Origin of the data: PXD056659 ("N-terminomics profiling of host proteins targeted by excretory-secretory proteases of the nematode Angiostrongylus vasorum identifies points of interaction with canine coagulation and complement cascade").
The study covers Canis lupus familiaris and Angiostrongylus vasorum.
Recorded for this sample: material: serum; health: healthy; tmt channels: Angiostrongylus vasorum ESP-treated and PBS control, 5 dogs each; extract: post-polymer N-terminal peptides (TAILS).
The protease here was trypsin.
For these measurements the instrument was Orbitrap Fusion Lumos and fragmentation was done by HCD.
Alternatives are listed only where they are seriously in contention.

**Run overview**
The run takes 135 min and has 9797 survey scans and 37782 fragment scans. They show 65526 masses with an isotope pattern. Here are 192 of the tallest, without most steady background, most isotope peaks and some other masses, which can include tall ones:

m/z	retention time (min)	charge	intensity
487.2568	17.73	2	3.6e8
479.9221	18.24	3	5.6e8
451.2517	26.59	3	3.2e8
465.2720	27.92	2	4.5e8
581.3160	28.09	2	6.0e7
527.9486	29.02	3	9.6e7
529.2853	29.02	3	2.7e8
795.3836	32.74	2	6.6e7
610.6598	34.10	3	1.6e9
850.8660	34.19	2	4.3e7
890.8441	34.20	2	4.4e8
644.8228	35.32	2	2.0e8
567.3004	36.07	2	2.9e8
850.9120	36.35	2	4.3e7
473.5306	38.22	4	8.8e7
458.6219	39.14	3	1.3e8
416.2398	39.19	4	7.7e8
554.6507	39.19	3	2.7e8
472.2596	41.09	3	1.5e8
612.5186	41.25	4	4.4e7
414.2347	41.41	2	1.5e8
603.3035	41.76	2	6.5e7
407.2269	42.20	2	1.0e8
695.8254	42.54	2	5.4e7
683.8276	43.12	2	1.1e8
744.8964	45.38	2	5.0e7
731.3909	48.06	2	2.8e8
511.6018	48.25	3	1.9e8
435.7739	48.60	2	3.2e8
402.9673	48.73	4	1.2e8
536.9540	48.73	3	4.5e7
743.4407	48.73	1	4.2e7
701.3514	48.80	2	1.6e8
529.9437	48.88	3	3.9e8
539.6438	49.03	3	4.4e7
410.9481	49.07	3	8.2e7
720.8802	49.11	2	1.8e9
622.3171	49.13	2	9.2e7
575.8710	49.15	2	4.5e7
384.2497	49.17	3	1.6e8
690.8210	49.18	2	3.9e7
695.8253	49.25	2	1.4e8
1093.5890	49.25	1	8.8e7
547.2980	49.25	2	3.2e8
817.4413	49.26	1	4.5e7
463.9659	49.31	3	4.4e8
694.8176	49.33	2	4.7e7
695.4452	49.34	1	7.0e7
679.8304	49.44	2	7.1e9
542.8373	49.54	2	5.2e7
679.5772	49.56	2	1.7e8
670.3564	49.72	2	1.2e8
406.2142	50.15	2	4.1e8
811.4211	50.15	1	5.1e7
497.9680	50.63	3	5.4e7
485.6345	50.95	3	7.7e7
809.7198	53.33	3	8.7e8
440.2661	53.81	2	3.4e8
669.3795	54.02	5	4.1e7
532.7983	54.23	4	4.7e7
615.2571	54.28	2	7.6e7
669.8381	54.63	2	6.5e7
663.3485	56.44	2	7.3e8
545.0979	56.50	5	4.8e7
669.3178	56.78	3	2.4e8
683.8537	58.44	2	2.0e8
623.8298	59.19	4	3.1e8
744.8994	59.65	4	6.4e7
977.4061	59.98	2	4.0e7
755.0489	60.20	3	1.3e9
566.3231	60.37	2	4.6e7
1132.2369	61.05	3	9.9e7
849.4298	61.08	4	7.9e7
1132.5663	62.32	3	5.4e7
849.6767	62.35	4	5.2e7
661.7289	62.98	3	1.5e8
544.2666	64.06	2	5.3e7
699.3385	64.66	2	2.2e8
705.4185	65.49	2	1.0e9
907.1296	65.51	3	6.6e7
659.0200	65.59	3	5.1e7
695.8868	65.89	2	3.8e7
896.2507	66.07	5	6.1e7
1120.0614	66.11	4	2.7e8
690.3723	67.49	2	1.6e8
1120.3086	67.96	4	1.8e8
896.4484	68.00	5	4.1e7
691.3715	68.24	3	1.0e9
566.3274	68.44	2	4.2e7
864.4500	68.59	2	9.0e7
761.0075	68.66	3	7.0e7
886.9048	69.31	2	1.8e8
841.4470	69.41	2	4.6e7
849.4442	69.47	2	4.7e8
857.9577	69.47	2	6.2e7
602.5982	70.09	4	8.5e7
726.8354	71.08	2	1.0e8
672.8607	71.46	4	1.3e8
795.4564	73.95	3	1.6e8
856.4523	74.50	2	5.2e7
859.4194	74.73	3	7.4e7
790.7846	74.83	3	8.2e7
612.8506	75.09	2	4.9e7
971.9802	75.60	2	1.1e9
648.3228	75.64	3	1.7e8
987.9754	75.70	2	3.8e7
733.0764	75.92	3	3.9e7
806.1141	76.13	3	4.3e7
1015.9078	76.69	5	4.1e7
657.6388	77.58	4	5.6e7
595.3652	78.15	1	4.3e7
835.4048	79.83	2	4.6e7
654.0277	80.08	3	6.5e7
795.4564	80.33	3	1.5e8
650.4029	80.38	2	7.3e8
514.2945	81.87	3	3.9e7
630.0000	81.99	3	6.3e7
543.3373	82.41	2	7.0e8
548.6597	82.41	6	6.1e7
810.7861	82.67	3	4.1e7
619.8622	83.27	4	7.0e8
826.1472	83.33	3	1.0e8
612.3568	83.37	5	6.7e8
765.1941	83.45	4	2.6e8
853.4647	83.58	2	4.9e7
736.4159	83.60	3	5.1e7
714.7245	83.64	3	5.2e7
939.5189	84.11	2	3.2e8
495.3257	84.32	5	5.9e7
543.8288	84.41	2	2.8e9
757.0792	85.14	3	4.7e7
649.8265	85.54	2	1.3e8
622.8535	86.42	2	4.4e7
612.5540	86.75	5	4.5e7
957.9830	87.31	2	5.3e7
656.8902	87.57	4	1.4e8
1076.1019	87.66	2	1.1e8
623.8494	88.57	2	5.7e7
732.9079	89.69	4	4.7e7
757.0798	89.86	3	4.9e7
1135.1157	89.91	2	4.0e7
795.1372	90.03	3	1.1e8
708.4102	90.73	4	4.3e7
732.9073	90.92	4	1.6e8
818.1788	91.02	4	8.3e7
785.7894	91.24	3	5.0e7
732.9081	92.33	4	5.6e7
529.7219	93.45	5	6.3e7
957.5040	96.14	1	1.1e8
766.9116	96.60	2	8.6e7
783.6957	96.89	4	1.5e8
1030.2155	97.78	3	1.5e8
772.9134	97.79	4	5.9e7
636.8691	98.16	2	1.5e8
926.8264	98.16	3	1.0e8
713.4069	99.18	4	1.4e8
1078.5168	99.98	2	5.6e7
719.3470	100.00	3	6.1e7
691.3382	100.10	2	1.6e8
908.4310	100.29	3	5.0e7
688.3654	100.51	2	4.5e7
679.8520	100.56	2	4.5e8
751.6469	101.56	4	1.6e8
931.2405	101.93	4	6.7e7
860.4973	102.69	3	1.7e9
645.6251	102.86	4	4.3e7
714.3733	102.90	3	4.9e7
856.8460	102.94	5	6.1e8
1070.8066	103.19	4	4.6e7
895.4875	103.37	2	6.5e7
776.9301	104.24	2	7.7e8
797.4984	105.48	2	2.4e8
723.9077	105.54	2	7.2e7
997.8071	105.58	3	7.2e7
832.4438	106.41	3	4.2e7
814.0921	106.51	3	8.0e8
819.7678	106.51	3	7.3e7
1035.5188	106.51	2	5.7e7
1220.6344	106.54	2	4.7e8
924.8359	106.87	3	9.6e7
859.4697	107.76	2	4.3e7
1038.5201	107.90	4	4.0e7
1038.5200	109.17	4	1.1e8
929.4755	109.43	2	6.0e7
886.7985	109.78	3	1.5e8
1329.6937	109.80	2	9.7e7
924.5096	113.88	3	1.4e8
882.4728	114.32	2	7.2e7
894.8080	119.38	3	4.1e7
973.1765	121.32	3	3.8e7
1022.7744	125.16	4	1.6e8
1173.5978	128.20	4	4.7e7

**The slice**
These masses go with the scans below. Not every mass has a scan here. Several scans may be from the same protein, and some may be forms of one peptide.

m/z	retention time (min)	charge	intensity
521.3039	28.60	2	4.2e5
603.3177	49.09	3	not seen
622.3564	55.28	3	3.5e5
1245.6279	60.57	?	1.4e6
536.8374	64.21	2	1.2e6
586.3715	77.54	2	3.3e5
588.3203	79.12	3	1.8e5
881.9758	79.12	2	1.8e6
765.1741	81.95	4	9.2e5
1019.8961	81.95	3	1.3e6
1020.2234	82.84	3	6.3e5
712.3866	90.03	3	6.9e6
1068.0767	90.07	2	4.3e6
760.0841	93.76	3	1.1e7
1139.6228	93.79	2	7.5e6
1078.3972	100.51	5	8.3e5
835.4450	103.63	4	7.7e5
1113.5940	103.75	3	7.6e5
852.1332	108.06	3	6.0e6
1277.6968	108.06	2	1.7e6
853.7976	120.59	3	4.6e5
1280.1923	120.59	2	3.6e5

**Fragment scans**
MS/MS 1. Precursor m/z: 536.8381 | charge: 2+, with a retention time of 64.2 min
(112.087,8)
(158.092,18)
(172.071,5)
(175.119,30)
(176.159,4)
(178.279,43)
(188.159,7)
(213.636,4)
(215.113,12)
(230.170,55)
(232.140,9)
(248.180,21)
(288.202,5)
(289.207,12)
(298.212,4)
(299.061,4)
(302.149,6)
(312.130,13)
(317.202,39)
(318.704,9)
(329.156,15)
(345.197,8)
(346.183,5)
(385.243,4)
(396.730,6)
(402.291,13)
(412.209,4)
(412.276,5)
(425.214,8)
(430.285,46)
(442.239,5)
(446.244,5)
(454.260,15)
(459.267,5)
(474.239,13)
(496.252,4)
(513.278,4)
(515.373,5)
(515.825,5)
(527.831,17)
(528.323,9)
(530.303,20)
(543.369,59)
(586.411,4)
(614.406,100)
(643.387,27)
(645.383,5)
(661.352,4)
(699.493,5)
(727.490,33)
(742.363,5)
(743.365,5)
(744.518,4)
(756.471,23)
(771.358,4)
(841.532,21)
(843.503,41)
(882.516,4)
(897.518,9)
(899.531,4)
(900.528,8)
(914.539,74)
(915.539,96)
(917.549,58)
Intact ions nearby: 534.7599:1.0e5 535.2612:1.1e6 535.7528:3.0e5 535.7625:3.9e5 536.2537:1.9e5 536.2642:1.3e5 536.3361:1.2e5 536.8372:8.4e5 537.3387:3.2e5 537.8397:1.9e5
Identified fragments:
  112.09 imm R-NH3
  158.09 y1-NH3
  172.07 int. NG
  175.12 y1
  215.11 y2-NH3
  230.17 cleaved tag
  232.14 y2
  289.21 a1
  298.21 int. IIA
  317.20 b1
  329.16 y3-NH3
  346.18 y3
  402.29 a2
  412.28 b2-H2O
  430.29 b2
  442.24 y4-NH3
  459.27 y4
  513.28 y5-NH3
  515.37 a3
  527.83 precursor-H2O(2+)
  528.32 precursor-NH3(2+)
  530.30 y5
  543.37 b3
  586.41 a4
  614.41 b4
  643.39 y6
  699.49 a5
  727.49 b5
  756.47 y7
  841.53 b6
Rank 1: [TMT6plex]-SIIALNGR (very strong)

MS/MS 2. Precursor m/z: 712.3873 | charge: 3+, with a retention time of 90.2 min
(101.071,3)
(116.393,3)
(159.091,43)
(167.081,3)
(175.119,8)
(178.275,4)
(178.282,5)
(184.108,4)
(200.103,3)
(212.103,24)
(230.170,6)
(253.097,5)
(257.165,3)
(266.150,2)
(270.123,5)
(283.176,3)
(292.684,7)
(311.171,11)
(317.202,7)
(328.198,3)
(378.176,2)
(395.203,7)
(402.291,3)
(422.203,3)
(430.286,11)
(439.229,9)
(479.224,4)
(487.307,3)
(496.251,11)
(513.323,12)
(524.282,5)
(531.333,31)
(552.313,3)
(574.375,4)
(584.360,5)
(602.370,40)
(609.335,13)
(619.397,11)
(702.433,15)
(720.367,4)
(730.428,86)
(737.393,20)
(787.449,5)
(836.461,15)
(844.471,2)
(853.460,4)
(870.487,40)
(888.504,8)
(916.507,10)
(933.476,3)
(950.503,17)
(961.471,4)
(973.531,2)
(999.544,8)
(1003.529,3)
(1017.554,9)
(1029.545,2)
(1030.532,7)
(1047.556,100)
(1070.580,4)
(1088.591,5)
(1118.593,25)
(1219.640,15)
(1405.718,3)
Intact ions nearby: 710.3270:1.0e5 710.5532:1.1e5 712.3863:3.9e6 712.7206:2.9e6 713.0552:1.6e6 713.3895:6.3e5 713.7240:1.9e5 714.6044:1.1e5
Identified fragments:
  101.07 imm Q
  159.09 imm W
  175.12 y1
  184.11 int. PN-CO
  200.10 int. AQ
  212.10 int. PN
  230.17 cleaved tag
  311.17 int. PNV
  317.20 b1
  378.18 y3-NH3
  395.20 y3
  402.29 a2
  430.29 b2
  439.23 int. PNVQ
  479.22 y4-NH3
  496.25 y4
  513.32 b3-H2O
  524.28 y9(2+)
  531.33 b3
  552.31 int. PNVQL
  574.38 a4
  584.36 b4-H2O
  602.37 b4
  609.34 y5
  702.43 a5
  720.37 y6-NH3
  730.43 b5
  737.39 y6
  836.46 y7
  916.51 b6
  933.48 y8-NH3
  950.50 y8
  999.54 b7-H2O
  1017.55 b7
  1029.55 y9-H2O
  1030.53 y9-NH3
  1047.56 y9
  1070.58 b8-H2O
  1088.59 b8
  1118.59 y10
  1219.64 y11
  1405.72 y12
Rank 1: [TMT6plex]-SLTAQWTAPNVQLTGYR (very strong)

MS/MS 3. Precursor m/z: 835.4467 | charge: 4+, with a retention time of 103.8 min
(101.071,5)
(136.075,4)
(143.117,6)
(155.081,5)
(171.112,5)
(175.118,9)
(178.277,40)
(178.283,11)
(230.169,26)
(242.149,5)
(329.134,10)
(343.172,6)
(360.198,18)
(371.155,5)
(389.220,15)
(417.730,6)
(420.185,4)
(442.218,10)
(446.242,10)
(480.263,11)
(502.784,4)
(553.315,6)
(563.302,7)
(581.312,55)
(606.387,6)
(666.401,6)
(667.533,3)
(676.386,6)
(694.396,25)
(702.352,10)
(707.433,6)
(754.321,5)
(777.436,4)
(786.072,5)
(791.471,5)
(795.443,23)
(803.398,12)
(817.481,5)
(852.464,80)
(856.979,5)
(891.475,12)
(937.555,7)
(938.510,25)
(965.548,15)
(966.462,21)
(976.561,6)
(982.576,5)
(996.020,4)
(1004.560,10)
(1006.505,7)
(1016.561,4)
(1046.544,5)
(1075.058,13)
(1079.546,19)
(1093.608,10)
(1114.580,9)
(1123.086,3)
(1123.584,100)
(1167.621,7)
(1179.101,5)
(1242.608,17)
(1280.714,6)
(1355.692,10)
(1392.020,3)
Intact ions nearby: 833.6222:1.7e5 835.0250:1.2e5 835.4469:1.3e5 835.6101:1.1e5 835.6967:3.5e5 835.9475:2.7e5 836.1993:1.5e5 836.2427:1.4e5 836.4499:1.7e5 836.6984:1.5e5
Identified fragments:
  101.07 imm Q
  136.08 imm Y
  143.12 int. GL-CO
  155.08 int. PG
  171.11 int. GL
  175.12 y1
  230.17 cleaved tag
  242.15 int. LQ
  343.17 y3-NH3
  360.20 y3
  371.16 int. PGTD
  480.26 b2
  553.32 a3
  563.30 b3-H2O
  581.31 b3
  666.40 a4
  676.39 b4-H2O
  694.40 b4
  702.35 y6
  777.44 b5-H2O
  795.44 b5
  803.40 y7
  852.46 b6
  856.98 y12(2+)
  891.48 int. PGTDYK[TMT6plex]
  937.56 a7
  938.51 y13(2+)
  965.55 b7
  966.46 y8
  996.02 y14(2+)
  1046.54 y15(2+)
  1075.06 y16(2+)
  1079.55 y9
  1093.61 b8
  1114.58 y17-H2O(2+)
  1123.58 y17(2+)
  1179.10 y18-NH3(2+)
  1242.61 y10
  1355.69 y11
Rank 1: [TMT6plex]-SYTITGLQPGTDYK[TMT6plex]IYLYTLNDNAR (very strong)

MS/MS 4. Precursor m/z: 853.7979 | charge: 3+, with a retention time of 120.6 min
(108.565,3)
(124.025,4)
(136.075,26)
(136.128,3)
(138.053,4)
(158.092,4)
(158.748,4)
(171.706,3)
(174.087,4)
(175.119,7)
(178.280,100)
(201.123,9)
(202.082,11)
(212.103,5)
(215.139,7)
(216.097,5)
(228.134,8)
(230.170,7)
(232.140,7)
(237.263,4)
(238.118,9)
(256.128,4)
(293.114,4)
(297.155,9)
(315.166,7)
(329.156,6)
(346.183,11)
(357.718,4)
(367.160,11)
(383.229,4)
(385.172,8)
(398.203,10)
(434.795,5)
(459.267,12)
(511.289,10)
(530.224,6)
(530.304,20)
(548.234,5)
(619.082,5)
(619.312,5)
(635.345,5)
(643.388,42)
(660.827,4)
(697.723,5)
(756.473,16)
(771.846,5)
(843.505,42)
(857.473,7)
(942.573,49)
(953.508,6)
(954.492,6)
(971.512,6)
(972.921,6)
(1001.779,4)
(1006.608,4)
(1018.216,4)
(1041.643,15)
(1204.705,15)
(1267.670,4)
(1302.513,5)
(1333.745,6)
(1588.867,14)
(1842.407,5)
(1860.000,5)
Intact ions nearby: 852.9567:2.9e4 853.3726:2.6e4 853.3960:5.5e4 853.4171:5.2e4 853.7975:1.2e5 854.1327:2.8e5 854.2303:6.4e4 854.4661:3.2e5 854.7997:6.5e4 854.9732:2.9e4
Compared with scan 1, this peptide measures about 1486.71 Da heavier. The peaks in common include that scan's y1, y2, y3, y4, y5, y6 and y7.
Identified fragments:
  136.08 imm Y
  158.09 y1-NH3
  174.09 a2
  175.12 y1
  201.12 int. SI
  202.08 b2
  212.10 int. NP
  215.14 int. IT
  216.10 int. TN
  228.13 int. NL
  232.14 y2
  238.12 int. PGT-H2O
  256.13 int. PGT
  293.11 int. EY
  297.16 b3-H2O
  315.17 b3
  329.16 y3-NH3
  346.18 y3
  385.17 int. PGTE
  398.20 b4-H2O
  459.27 y4
  511.29 b5-H2O
  530.30 y5
  548.23 int. PGTEY
  643.39 y6
  756.47 y7
  843.51 y8
  857.47 b8
  942.57 y9
  953.51 b9-H2O
  954.49 b9-NH3
  971.51 b9
  1041.64 y10
  1204.71 y11
  1333.75 y12
  1588.87 y15
Rank 1: NSITLTNLNPGTEYVVSIIALNGR (very strong)

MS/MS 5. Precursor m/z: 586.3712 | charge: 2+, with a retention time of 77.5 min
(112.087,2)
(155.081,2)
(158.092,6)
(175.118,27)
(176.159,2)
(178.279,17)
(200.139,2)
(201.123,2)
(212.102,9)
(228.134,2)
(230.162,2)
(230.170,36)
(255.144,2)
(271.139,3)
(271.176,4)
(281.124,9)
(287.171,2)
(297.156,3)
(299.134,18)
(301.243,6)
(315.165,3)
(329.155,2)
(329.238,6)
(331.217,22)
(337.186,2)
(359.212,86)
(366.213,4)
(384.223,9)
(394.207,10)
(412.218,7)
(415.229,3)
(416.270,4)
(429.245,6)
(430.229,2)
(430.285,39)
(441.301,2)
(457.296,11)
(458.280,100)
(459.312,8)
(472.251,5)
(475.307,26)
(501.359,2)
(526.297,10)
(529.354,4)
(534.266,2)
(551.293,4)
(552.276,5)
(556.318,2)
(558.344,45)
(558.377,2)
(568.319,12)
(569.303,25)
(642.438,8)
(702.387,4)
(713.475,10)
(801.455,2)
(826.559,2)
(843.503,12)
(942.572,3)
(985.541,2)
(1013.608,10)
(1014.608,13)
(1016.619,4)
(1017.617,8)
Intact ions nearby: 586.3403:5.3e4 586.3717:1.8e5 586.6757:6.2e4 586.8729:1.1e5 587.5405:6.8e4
Relative to scan 1, this peptide measures about 99.07 Da heavier. Shared peaks include scan 1's y1. Shifted by that mass: that scan's b1 to 416.27 (b2 here), b2 to 529.35 (b3 here), b3 to 642.44 (b4 here), b4 to 713.48 (b5 here), b5 to 826.56 (b6 here).
Identified fragments:
  112.09 imm R-NH3
  158.09 y1-NH3
  175.12 y1
  230.17 cleaved tag
  301.24 a1
  329.16 y3-NH3
  329.24 b1
  416.27 b2
  501.36 a3
  529.35 b3
  642.44 b4
  713.48 b5
  826.56 b6
  843.50 y8
Rank 1: [TMT6plex]-VSIIALNGR (strong)

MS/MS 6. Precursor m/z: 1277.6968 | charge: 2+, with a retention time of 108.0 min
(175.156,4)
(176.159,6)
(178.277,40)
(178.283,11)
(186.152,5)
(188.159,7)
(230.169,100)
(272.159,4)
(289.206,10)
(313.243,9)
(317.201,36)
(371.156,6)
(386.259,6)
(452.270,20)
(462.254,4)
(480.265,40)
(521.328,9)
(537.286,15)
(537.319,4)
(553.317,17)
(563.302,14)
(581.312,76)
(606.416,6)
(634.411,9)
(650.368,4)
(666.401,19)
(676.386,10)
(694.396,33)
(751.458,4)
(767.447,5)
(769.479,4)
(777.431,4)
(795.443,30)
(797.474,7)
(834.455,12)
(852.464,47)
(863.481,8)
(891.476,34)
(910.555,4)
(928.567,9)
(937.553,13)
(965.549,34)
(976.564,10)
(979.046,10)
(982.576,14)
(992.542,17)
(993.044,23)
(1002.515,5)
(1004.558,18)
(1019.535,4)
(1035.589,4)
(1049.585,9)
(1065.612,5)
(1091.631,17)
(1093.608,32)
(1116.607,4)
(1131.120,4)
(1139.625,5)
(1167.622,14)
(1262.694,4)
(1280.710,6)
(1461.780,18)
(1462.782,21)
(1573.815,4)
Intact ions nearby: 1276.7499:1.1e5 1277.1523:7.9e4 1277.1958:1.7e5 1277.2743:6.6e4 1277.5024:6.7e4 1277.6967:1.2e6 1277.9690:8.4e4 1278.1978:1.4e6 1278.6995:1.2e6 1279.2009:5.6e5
Against scan 3, the neutral mass is about 784.38 Da lighter. Recurring here: that scan's b2, b3, b4, b5, b6, b7 and b8.
Identified fragments:
  230.17 cleaved tag
  272.16 int. ITG
  289.21 a1
  317.20 b1
  371.16 int. PGTD
  452.27 a2
  462.25 b2-H2O
  480.27 b2
  521.33 int. YK[TMT6plex]
  553.32 a3
  563.30 b3-H2O
  581.31 b3
  634.41 int. YK[TMT6plex]I
  666.40 a4
  676.39 b4-H2O
  694.40 b4
  767.45 a5
  777.43 b5-H2O
  795.44 b5
  797.47 int. YK[TMT6plex]IY
  834.46 b6-H2O
  852.46 b6
  891.48 int. PGTDYK[TMT6plex]
  928.57 y5
  937.55 a7
  965.55 b7
  992.54 b14(2+)
  993.04 b14(2+)+i
  1065.61 a8
  1091.63 y6
  1093.61 b8
  1461.78 y10
  1462.78 y10+i
Rank 1: [TMT6plex]-SYTITGLQPGTDYK[TMT6plex]IYLY (very strong)

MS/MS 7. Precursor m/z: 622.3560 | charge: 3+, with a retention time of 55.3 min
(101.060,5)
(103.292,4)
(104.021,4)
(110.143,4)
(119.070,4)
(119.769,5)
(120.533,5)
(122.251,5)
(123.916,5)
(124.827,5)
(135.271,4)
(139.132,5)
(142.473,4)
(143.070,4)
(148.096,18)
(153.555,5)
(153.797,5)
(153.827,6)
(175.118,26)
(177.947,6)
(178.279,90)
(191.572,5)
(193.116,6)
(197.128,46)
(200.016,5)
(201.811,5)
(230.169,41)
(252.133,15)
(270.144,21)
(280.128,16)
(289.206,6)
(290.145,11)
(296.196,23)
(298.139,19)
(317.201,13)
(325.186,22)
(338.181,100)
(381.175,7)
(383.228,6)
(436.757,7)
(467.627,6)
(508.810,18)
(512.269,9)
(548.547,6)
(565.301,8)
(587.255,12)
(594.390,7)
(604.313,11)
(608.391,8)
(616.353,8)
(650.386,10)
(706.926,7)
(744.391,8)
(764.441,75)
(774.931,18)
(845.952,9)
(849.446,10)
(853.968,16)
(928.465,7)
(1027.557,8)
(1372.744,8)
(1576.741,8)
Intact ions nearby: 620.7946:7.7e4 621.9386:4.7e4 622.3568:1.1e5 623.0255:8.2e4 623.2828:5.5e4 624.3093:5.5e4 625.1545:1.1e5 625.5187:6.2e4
Identified fragments:
  175.12 y1
  230.17 cleaved tag
  289.21 a1
  317.20 b1
  338.18 y2
  508.81 b6(2+)
  512.27 int. PVSID
  616.35 precursor-H2O(3+)
  650.39 b9(2+)
  706.93 b10(2+)
  764.44 b11(2+)
  774.93 y12(2+)
  849.45 y7
Rank 1: [TMT6plex]-SPASSK[TMT6plex]PVSIDYR (very strong)

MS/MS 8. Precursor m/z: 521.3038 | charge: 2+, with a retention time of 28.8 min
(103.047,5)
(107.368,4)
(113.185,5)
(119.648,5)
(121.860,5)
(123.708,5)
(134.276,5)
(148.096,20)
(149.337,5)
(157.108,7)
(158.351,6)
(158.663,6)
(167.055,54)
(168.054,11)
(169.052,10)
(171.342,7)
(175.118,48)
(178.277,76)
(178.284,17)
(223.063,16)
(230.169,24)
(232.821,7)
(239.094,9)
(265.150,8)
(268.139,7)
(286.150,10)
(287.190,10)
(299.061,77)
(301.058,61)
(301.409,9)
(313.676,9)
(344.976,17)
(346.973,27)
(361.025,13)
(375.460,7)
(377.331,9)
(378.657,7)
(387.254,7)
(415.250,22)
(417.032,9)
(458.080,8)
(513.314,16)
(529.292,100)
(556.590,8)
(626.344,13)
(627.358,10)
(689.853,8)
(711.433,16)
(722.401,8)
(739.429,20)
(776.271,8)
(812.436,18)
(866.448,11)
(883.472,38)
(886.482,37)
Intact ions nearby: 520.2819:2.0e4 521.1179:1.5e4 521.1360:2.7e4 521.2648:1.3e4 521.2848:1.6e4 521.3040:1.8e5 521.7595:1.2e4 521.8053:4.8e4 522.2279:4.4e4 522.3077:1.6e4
Identified fragments:
  157.11 y1-H2O
  175.12 y1
  230.17 cleaved tag
  286.15 y2-NH3
  287.19 b1
  387.25 a2
  415.25 b2
  513.31 y4
  529.29 b3
  626.34 b4
  627.36 y5
  711.43 a5
  722.40 b5-NH3
  739.43 b5
Rank 1: [TMT6plex]-GQNPIQR (very strong)

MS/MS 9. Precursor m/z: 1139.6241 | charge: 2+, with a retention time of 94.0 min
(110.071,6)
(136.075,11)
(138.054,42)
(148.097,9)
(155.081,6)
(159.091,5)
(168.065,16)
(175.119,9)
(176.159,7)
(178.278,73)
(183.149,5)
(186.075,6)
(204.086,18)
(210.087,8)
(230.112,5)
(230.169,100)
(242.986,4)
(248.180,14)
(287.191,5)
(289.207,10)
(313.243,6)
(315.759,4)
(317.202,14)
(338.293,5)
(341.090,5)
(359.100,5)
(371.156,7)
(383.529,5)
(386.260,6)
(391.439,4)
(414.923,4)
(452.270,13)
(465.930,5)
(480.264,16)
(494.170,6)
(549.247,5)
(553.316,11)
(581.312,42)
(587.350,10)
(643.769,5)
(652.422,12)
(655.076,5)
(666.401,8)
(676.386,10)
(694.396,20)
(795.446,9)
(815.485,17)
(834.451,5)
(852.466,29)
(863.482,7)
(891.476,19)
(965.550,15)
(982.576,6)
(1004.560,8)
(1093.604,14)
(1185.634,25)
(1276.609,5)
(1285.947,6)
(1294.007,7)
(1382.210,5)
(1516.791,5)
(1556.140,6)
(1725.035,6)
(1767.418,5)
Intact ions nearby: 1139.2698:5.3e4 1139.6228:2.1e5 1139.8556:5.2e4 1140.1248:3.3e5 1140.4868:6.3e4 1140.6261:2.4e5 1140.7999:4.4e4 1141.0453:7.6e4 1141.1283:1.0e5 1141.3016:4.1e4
Relative to scan 6, this peptide measures about 276.15 Da lighter. Recurring here: scan 6's b1, b2, b3, b4, b5, b6, b7 and b8. Moved by the same mass: that scan's y5 to 652.42 (y3 here), y6 to 815.49 (y4 here), y10 to 1185.63 (y8 here).
Identified fragments:
  136.08 imm Y
  230.17 cleaved tag
  289.21 a1
  317.20 b1
  371.16 int. PGTD
  452.27 a2
  480.26 b2
  553.32 a3
  581.31 b3
  652.42 y3
  666.40 a4
  676.39 b4-H2O
  694.40 b4
  795.45 b5
  815.49 y4
  834.45 b6-H2O
  852.47 b6
  891.48 y14-NH3(2+)
  965.55 b7
  1093.60 b8
  1185.63 y8
Rank 1: [TMT6plex]-SYTITGLQPGTDYK[TMT6plex]IY (very strong)

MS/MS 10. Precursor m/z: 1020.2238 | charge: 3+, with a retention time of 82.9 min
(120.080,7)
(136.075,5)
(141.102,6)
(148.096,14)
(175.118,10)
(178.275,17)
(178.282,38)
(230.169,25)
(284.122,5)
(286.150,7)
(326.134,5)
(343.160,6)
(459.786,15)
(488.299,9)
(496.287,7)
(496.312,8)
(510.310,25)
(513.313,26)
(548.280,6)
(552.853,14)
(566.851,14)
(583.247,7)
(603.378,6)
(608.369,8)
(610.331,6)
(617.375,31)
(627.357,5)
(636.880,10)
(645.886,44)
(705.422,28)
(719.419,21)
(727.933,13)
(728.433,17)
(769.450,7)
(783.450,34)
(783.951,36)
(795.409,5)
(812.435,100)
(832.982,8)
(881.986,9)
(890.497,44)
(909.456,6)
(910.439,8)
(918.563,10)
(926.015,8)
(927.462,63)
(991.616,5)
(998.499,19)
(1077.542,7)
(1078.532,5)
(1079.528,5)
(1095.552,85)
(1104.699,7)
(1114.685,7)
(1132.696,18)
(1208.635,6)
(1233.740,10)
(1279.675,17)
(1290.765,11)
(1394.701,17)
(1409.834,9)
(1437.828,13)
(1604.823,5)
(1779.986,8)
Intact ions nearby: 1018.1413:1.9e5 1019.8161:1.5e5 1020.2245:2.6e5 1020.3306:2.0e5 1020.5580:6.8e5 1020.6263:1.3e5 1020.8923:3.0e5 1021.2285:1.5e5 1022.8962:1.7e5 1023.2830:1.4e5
Against scan 8, the neutral mass is about 2017.06 Da heavier. The peaks in common include scan 8's y1, y4 and y5.
Identified fragments:
  120.08 imm F
  175.12 y1
  230.17 cleaved tag
  284.12 int. PAN[Deamidated]
  286.15 y2-NH3
  343.16 int. QVD
  459.79 b4(2+)
  496.29 y4-NH3
  510.31 b5(2+)
  513.31 y4
  548.28 y10(2+)
  566.85 b6(2+)
  583.25 int. PAN[Deamidated]GQN
  608.37 b7-H2O(2+)
  610.33 y5-NH3
  617.38 b7(2+)
  627.36 y5
  636.88 b8-H2O(2+)
  645.89 b8(2+)
  719.42 b9(2+)
  783.45 b10(2+)
  783.95 b10(2+)+i
  795.41 y7-NH3
  812.44 y7
  832.98 b11(2+)
  881.99 b12-NH3(2+)
  890.50 b12(2+)
  910.44 y8-NH3
  918.56 b4
  926.02 b13(2+)
  927.46 y8
  998.50 y9
  1078.53 y10-NH3
  1079.53 y10-NH3+i
  1095.55 y10
  1104.70 a6
  1114.69 b6-H2O
  1132.70 b6
  1208.64 y11
  1233.74 b7
  1279.68 y12
  1290.77 b8
  1394.70 y13
  1409.83 a9
  1437.83 b9
  1779.99 b12
Rank 1: [TMT6plex]-TK[TMT6plex]TETITGFQVDAIPAN[Deamidated]GQNPIQR (very strong)

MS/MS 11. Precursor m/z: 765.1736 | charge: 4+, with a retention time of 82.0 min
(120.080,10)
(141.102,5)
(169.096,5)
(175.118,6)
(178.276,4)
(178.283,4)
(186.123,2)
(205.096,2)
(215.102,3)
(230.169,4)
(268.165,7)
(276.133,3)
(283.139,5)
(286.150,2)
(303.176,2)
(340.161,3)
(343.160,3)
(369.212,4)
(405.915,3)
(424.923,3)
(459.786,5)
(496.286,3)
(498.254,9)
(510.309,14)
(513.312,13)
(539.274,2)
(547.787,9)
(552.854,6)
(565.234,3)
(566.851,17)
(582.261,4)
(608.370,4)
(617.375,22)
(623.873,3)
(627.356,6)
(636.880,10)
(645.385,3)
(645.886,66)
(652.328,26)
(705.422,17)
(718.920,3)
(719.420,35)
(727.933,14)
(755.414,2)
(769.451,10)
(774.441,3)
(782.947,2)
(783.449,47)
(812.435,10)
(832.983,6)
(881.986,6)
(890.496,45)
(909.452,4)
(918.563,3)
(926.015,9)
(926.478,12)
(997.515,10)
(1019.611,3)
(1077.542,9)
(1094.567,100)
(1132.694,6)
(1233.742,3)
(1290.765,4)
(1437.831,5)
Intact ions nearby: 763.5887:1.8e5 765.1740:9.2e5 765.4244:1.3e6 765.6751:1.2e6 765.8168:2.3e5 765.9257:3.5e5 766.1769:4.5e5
Against scan 10, the neutral mass is about 0.98 Da lighter. Recurring here: that scan's b10(2+), b11(2+), b12(2+), b13(2+), y1, y4, y5 and y7. Shifted by that mass, divided by the ion's charge: scan 10's y8 to 926.48, y9 to 997.52, y10 to 1094.57, y10(2+) to 547.79.
Identified fragments:
  120.08 imm F
  141.10 int. PA-CO
  169.10 int. PA
  175.12 y1
  205.10 int. GF
  215.10 int. VD
  230.17 cleaved tag
  276.13 int. FQ
  283.14 int. PAN
  286.15 y2-NH3
  303.18 y2
  340.16 int. QNP
  343.16 int. QVD
  459.79 b4(2+)
  496.29 y4-NH3
  510.31 b5(2+)
  513.31 y4
  539.27 y10-NH3(2+)
  547.79 y10(2+)
  566.85 b6(2+)
  582.26 int. PANGQN
  608.37 b7-H2O(2+)
  617.38 b7(2+)
  627.36 y5
  636.88 b8-H2O(2+)
  645.89 b8(2+)
  719.42 b9(2+)
  755.41 y6
  774.44 b10-H2O(2+)
  783.45 b10(2+)
  812.44 y7
  832.98 b11(2+)
  881.99 b12-NH3(2+)
  890.50 b12(2+)
  909.45 y8-NH3
  918.56 b4
  926.02 b13(2+)
  926.48 y8
  997.52 y9
  1019.61 b5
  1077.54 y10-NH3
  1094.57 y10
  1132.69 b6
  1233.74 b7
  1290.77 b8
  1437.83 b9
Rank 1: [TMT6plex]-TK[TMT6plex]TETITGFQVDAIPANGQNPIQR (very strong)

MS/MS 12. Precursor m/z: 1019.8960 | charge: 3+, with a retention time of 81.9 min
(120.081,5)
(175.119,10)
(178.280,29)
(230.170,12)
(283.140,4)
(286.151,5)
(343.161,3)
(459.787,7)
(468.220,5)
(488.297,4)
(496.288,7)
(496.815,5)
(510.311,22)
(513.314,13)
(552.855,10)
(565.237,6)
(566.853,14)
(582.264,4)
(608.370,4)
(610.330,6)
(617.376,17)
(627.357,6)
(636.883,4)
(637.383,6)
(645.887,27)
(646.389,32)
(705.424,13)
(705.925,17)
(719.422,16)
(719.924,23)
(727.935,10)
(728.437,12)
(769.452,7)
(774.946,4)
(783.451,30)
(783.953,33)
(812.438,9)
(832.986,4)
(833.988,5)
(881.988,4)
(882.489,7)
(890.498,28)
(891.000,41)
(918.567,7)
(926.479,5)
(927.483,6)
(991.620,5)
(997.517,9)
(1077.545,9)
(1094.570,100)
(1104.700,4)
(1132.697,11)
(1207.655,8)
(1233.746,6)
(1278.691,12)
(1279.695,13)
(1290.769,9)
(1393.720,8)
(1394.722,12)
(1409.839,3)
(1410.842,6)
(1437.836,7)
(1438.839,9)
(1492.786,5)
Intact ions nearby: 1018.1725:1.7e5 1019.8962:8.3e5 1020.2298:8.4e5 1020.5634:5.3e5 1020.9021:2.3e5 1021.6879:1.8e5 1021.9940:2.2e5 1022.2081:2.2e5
The same neutral mass as scan 11, in a different charge state and at about the same time. The peaks in common include that scan's b12(2+), y1, y4, y5, y7, y8, y9 and y10.
Identified fragments:
  120.08 imm F
  175.12 y1
  230.17 cleaved tag
  283.14 int. PAN
  286.15 y2-NH3
  343.16 int. QVD
  459.79 b4(2+)
  468.22 int. PANGQ
  496.29 y4-NH3
  510.31 b5(2+)
  513.31 y4
  566.85 b6(2+)
  582.26 int. PANGQN
  608.37 b7-H2O(2+)
  610.33 y5-NH3
  617.38 b7(2+)
  627.36 y5
  636.88 b8-H2O(2+)
  645.89 b8(2+)
  646.39 b8(2+)+i
  719.42 b9(2+)
  719.92 b9(2+)+i
  783.45 b10(2+)
  783.95 b10(2+)+i
  812.44 y7
  832.99 b11(2+)
  881.99 b12-NH3(2+)
  882.49 b12-NH3(2+)+i
  890.50 b12(2+)
  891.00 b12(2+)+i
  918.57 b4
  926.48 y8
  997.52 y9
  1077.55 y10-NH3
  1094.57 y10
  1104.70 a6
  1132.70 b6
  1207.66 y11
  1233.75 b7
  1278.69 y12
  1279.70 y12+i
  1290.77 b8
  1393.72 y13
  1394.72 y13+i
  1409.84 a9
  1410.84 a9+i
  1437.84 b9
  1438.84 b9+i
  1492.79 y14
Rank 1: [TMT6plex]-TK[TMT6plex]TETITGFQVDAIPANGQNPIQR (very strong)

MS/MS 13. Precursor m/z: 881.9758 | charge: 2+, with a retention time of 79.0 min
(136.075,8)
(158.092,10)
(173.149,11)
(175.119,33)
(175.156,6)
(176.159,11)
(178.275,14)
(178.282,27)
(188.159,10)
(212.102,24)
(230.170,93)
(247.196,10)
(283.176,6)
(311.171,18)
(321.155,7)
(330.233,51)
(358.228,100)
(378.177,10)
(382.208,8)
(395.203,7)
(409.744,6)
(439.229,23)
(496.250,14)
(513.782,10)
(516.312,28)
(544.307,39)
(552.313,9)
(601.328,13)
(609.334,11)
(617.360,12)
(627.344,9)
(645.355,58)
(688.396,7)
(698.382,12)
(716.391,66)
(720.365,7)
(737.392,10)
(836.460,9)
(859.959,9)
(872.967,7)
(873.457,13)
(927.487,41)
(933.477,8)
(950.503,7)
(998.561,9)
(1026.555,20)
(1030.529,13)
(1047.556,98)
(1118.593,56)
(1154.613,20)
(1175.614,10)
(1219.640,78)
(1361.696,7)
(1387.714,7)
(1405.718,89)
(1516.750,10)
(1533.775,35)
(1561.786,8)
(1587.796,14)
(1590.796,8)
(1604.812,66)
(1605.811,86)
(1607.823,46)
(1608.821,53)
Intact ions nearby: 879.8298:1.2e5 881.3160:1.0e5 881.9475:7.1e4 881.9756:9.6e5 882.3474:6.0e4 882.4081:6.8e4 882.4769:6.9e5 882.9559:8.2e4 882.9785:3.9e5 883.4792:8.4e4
Relative to scan 2, the neutral mass is about 372.20 Da lighter. Recurring here: scan 2's y5, y6, y7, y8, y9, y10, y11 and y12. Shifted by that mass: that scan's b5 to 358.23 (b1 here), b6 to 544.31 (b2 here), b7 to 645.36 (b3 here), b8 to 716.39 (b4 here).
Identified fragments:
  136.08 imm Y
  158.09 y1-NH3
  175.12 y1
  212.10 int. PN
  230.17 cleaved tag
  311.17 int. PNV
  321.16 y2-NH3
  330.23 a1
  358.23 b1
  378.18 y3-NH3
  382.21 int. APNV
  395.20 y3
  439.23 int. PNVQ
  496.25 y4
  516.31 a2
  544.31 b2
  552.31 int. PNVQL
  609.33 y5
  617.36 a3
  627.34 b3-H2O
  645.36 b3
  688.40 a4
  698.38 b4-H2O
  716.39 b4
  720.37 y6-NH3
  737.39 y6
  836.46 y7
  872.97 precursor-H2O(2+)
  873.46 precursor-NH3(2+)
  927.49 b6
  933.48 y8-NH3
  950.50 y8
  998.56 a7
  1026.56 b7
  1030.53 y9-NH3
  1047.56 y9
  1118.59 y10
  1154.61 b8
  1219.64 y11
  1387.71 y12-H2O
  1405.72 y12
Rank 1: [TMT6plex]-QWTAPNVQLTGYR (very strong)

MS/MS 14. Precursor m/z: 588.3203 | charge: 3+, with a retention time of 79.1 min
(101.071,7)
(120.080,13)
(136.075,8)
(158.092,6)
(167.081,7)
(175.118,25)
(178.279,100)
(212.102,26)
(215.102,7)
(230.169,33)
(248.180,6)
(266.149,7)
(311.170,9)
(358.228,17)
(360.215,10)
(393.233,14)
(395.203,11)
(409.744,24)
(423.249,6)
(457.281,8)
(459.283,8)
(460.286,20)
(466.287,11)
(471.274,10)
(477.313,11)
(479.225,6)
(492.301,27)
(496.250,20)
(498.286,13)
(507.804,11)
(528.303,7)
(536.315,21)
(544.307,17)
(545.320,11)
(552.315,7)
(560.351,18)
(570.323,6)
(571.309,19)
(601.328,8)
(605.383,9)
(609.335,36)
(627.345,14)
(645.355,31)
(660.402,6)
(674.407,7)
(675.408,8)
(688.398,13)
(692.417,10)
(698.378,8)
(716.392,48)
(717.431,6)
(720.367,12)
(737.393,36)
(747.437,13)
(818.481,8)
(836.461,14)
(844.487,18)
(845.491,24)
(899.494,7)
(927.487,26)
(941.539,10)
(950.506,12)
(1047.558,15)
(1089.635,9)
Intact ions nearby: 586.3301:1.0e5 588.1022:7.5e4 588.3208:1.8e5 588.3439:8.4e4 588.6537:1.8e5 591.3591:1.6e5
The same neutral mass as scan 13, at another charge and at about the same time. Recurring here: scan 13's y1, y3, y4, y5, y6, y7, y8 and y9.
Identified fragments:
  101.07 imm Q
  136.08 imm Y
  158.09 y1-NH3
  175.12 y1
  230.17 cleaved tag
  311.17 int. PNV
  358.23 b1
  395.20 y3
  479.23 y4-NH3
  496.25 y4
  544.31 b2
  552.32 int. PNVQL
  609.34 y5
  627.35 b3-H2O
  645.36 b3
  688.40 a4
  698.38 b4-H2O
  716.39 b4
  720.37 y6-NH3
  737.39 y6
  836.46 y7
  899.49 a6
  927.49 b6
  950.51 y8
  1047.56 y9
Rank 1: [TMT6plex]-QWTAPNVQLTGYR (very strong)

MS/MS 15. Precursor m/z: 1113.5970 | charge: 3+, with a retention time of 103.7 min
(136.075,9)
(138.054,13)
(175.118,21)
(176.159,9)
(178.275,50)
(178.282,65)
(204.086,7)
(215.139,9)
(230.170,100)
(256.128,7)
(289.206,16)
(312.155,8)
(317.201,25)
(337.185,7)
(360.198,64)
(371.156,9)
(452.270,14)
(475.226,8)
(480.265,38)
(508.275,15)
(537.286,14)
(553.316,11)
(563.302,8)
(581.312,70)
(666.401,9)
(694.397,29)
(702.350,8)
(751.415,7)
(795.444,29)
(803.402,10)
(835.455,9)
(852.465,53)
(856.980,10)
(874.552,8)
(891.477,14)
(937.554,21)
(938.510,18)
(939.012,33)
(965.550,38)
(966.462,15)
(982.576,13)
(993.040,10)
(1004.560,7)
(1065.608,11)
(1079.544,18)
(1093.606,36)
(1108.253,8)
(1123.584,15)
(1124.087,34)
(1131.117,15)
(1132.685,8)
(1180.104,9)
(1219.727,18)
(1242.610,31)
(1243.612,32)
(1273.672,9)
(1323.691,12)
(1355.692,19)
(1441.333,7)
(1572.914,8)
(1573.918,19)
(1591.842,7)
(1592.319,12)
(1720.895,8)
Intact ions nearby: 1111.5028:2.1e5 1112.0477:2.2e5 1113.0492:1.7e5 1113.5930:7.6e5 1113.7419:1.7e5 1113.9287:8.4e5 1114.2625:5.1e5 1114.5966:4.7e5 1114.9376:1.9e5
The same neutral mass as scan 3, in a different charge state and at about the same time. Shared peaks include scan 3's y7, y8, y9, y10, y11, y12(2+), y13(2+) and y17(2+).
Identified fragments:
  136.08 imm Y
  175.12 y1
  215.14 int. TI
  230.17 cleaved tag
  256.13 int. PGT
  289.21 a1
  317.20 b1
  360.20 y3
  371.16 int. PGTD
  452.27 a2
  475.23 y4
  480.27 b2
  553.32 a3
  563.30 b3-H2O
  581.31 b3
  666.40 a4
  694.40 b4
  702.35 y6
  795.44 b5
  803.40 y7
  852.47 b6
  856.98 y12(2+)
  891.48 int. PGTDYK[TMT6plex]
  937.55 a7
  938.51 y13(2+)
  939.01 y13(2+)+i
  965.55 b7
  966.46 y8
  1065.61 a8
  1079.54 y9
  1093.61 b8
  1123.58 y17(2+)
  1124.09 y17(2+)+i
  1242.61 y10
  1243.61 y10+i
  1355.69 y11
Rank 1: [TMT6plex]-SYTITGLQPGTDYK[TMT6plex]IYLYTLNDNAR (very strong)

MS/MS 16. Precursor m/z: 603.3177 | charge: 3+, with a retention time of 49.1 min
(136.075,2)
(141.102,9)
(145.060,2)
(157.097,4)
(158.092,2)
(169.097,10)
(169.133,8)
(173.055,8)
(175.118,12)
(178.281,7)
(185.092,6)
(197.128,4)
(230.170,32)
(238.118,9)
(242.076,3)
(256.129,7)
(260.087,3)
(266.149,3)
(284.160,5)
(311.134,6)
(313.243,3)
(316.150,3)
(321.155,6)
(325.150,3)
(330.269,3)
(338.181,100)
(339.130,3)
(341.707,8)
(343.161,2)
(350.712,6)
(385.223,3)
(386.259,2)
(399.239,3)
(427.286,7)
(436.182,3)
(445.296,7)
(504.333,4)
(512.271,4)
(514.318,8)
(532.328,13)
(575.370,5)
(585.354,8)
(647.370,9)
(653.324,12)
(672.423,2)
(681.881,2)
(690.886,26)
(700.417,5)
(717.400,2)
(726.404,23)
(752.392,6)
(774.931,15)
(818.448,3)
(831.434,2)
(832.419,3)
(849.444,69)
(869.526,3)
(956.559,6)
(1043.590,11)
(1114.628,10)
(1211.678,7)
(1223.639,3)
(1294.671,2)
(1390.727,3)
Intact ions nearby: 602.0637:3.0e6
Relative to scan 7, this peptide measures about 57.11 Da lighter. Shared peaks include scan 7's y1, y2, y7 and y12(2+). Moved by the same mass: that scan's b1 to 260.09 (b3 here).
Identified fragments:
  136.08 imm Y
  141.10 int. PA-CO
  145.06 a2
  157.10 int. SP-CO
  158.09 y1-NH3
  169.10 int. PA
  169.13 int. PV-CO
  173.06 b2
  175.12 y1
  185.09 int. SP
  197.13 int. PV
  230.17 cleaved tag
  238.12 int. SPA-H2O
  242.08 b3-H2O
  256.13 int. SPA
  260.09 b3
  266.15 int. PVS-H2O
  284.16 int. PVS
  316.15 int. SID
  321.16 y2-NH3
  338.18 y2
  339.13 b4-H2O
  343.16 int. SPAS
  427.29 int. SK[TMT6plex]-H2O
  436.18 y3-NH3
  445.30 int. SK[TMT6plex]
  512.27 int. PVSID
  514.32 int. SSK[TMT6plex]-H2O
  532.33 int. SSK[TMT6plex]
  647.37 y9(2+)
  653.32 y5
  681.88 y10-H2O(2+)
  690.89 y10(2+)
  700.42 int. PASSK[TMT6plex]
  717.40 y11-H2O(2+)
  726.40 y11(2+)
  752.39 y6
  774.93 y12(2+)
  818.45 y13(2+)
  831.43 y7-H2O
  832.42 y7-NH3
  849.44 y7
Rank 1: GDSPASSK[TMT6plex]PVSIDYR (very strong)

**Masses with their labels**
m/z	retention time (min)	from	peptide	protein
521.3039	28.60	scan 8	[TMT6plex]-GQNPIQR	FN1
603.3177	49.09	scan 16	GDSPASSK[TMT6plex]PVSIDYR	FN1
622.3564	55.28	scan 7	[TMT6plex]-SPASSK[TMT6plex]PVSIDYR	FN1
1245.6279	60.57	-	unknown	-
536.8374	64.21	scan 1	[TMT6plex]-SIIALNGR	FN1
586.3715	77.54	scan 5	[TMT6plex]-VSIIALNGR	FN1
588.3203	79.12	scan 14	[TMT6plex]-QWTAPNVQLTGYR	FN1
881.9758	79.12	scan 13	[TMT6plex]-QWTAPNVQLTGYR	FN1
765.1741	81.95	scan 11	[TMT6plex]-TK[TMT6plex]TETITGFQVDAIPANGQNPIQR	FN1
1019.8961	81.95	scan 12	[TMT6plex]-TK[TMT6plex]TETITGFQVDAIPANGQNPIQR	FN1
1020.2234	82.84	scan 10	[TMT6plex]-TK[TMT6plex]TETITGFQVDAIPAN[Deamidated]GQNPIQR	FN1
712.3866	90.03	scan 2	[TMT6plex]-SLTAQWTAPNVQLTGYR	FN1
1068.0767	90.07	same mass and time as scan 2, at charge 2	[TMT6plex]-SLTAQWTAPNVQLTGYR	FN1
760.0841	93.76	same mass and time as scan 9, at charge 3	[TMT6plex]-SYTITGLQPGTDYK[TMT6plex]IY	FN1
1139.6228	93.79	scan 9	[TMT6plex]-SYTITGLQPGTDYK[TMT6plex]IY	FN1
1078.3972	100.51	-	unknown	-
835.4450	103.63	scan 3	[TMT6plex]-SYTITGLQPGTDYK[TMT6plex]IYLYTLNDNAR	FN1
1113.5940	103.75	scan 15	[TMT6plex]-SYTITGLQPGTDYK[TMT6plex]IYLYTLNDNAR	FN1
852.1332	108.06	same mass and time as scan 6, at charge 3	[TMT6plex]-SYTITGLQPGTDYK[TMT6plex]IYLY	FN1
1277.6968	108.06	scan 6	[TMT6plex]-SYTITGLQPGTDYK[TMT6plex]IYLY	FN1
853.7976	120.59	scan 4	NSITLTNLNPGTEYVVSIIALNGR	FN1
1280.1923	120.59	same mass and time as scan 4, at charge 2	NSITLTNLNPGTEYVVSIIALNGR	FN1

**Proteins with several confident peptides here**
- Scans 1, 2, 3, 4, 5, 6, 7, 8, 9, 10, 11, 12, 13, 14, 15 and 16: 12 peptides of Fibronectin (FN1, Q28275, Canis lupus). These scans cover residues 1466-1489, 1566-1580, 1686-1702, 1785-1808 and 1816-1840 of its 2208 residues.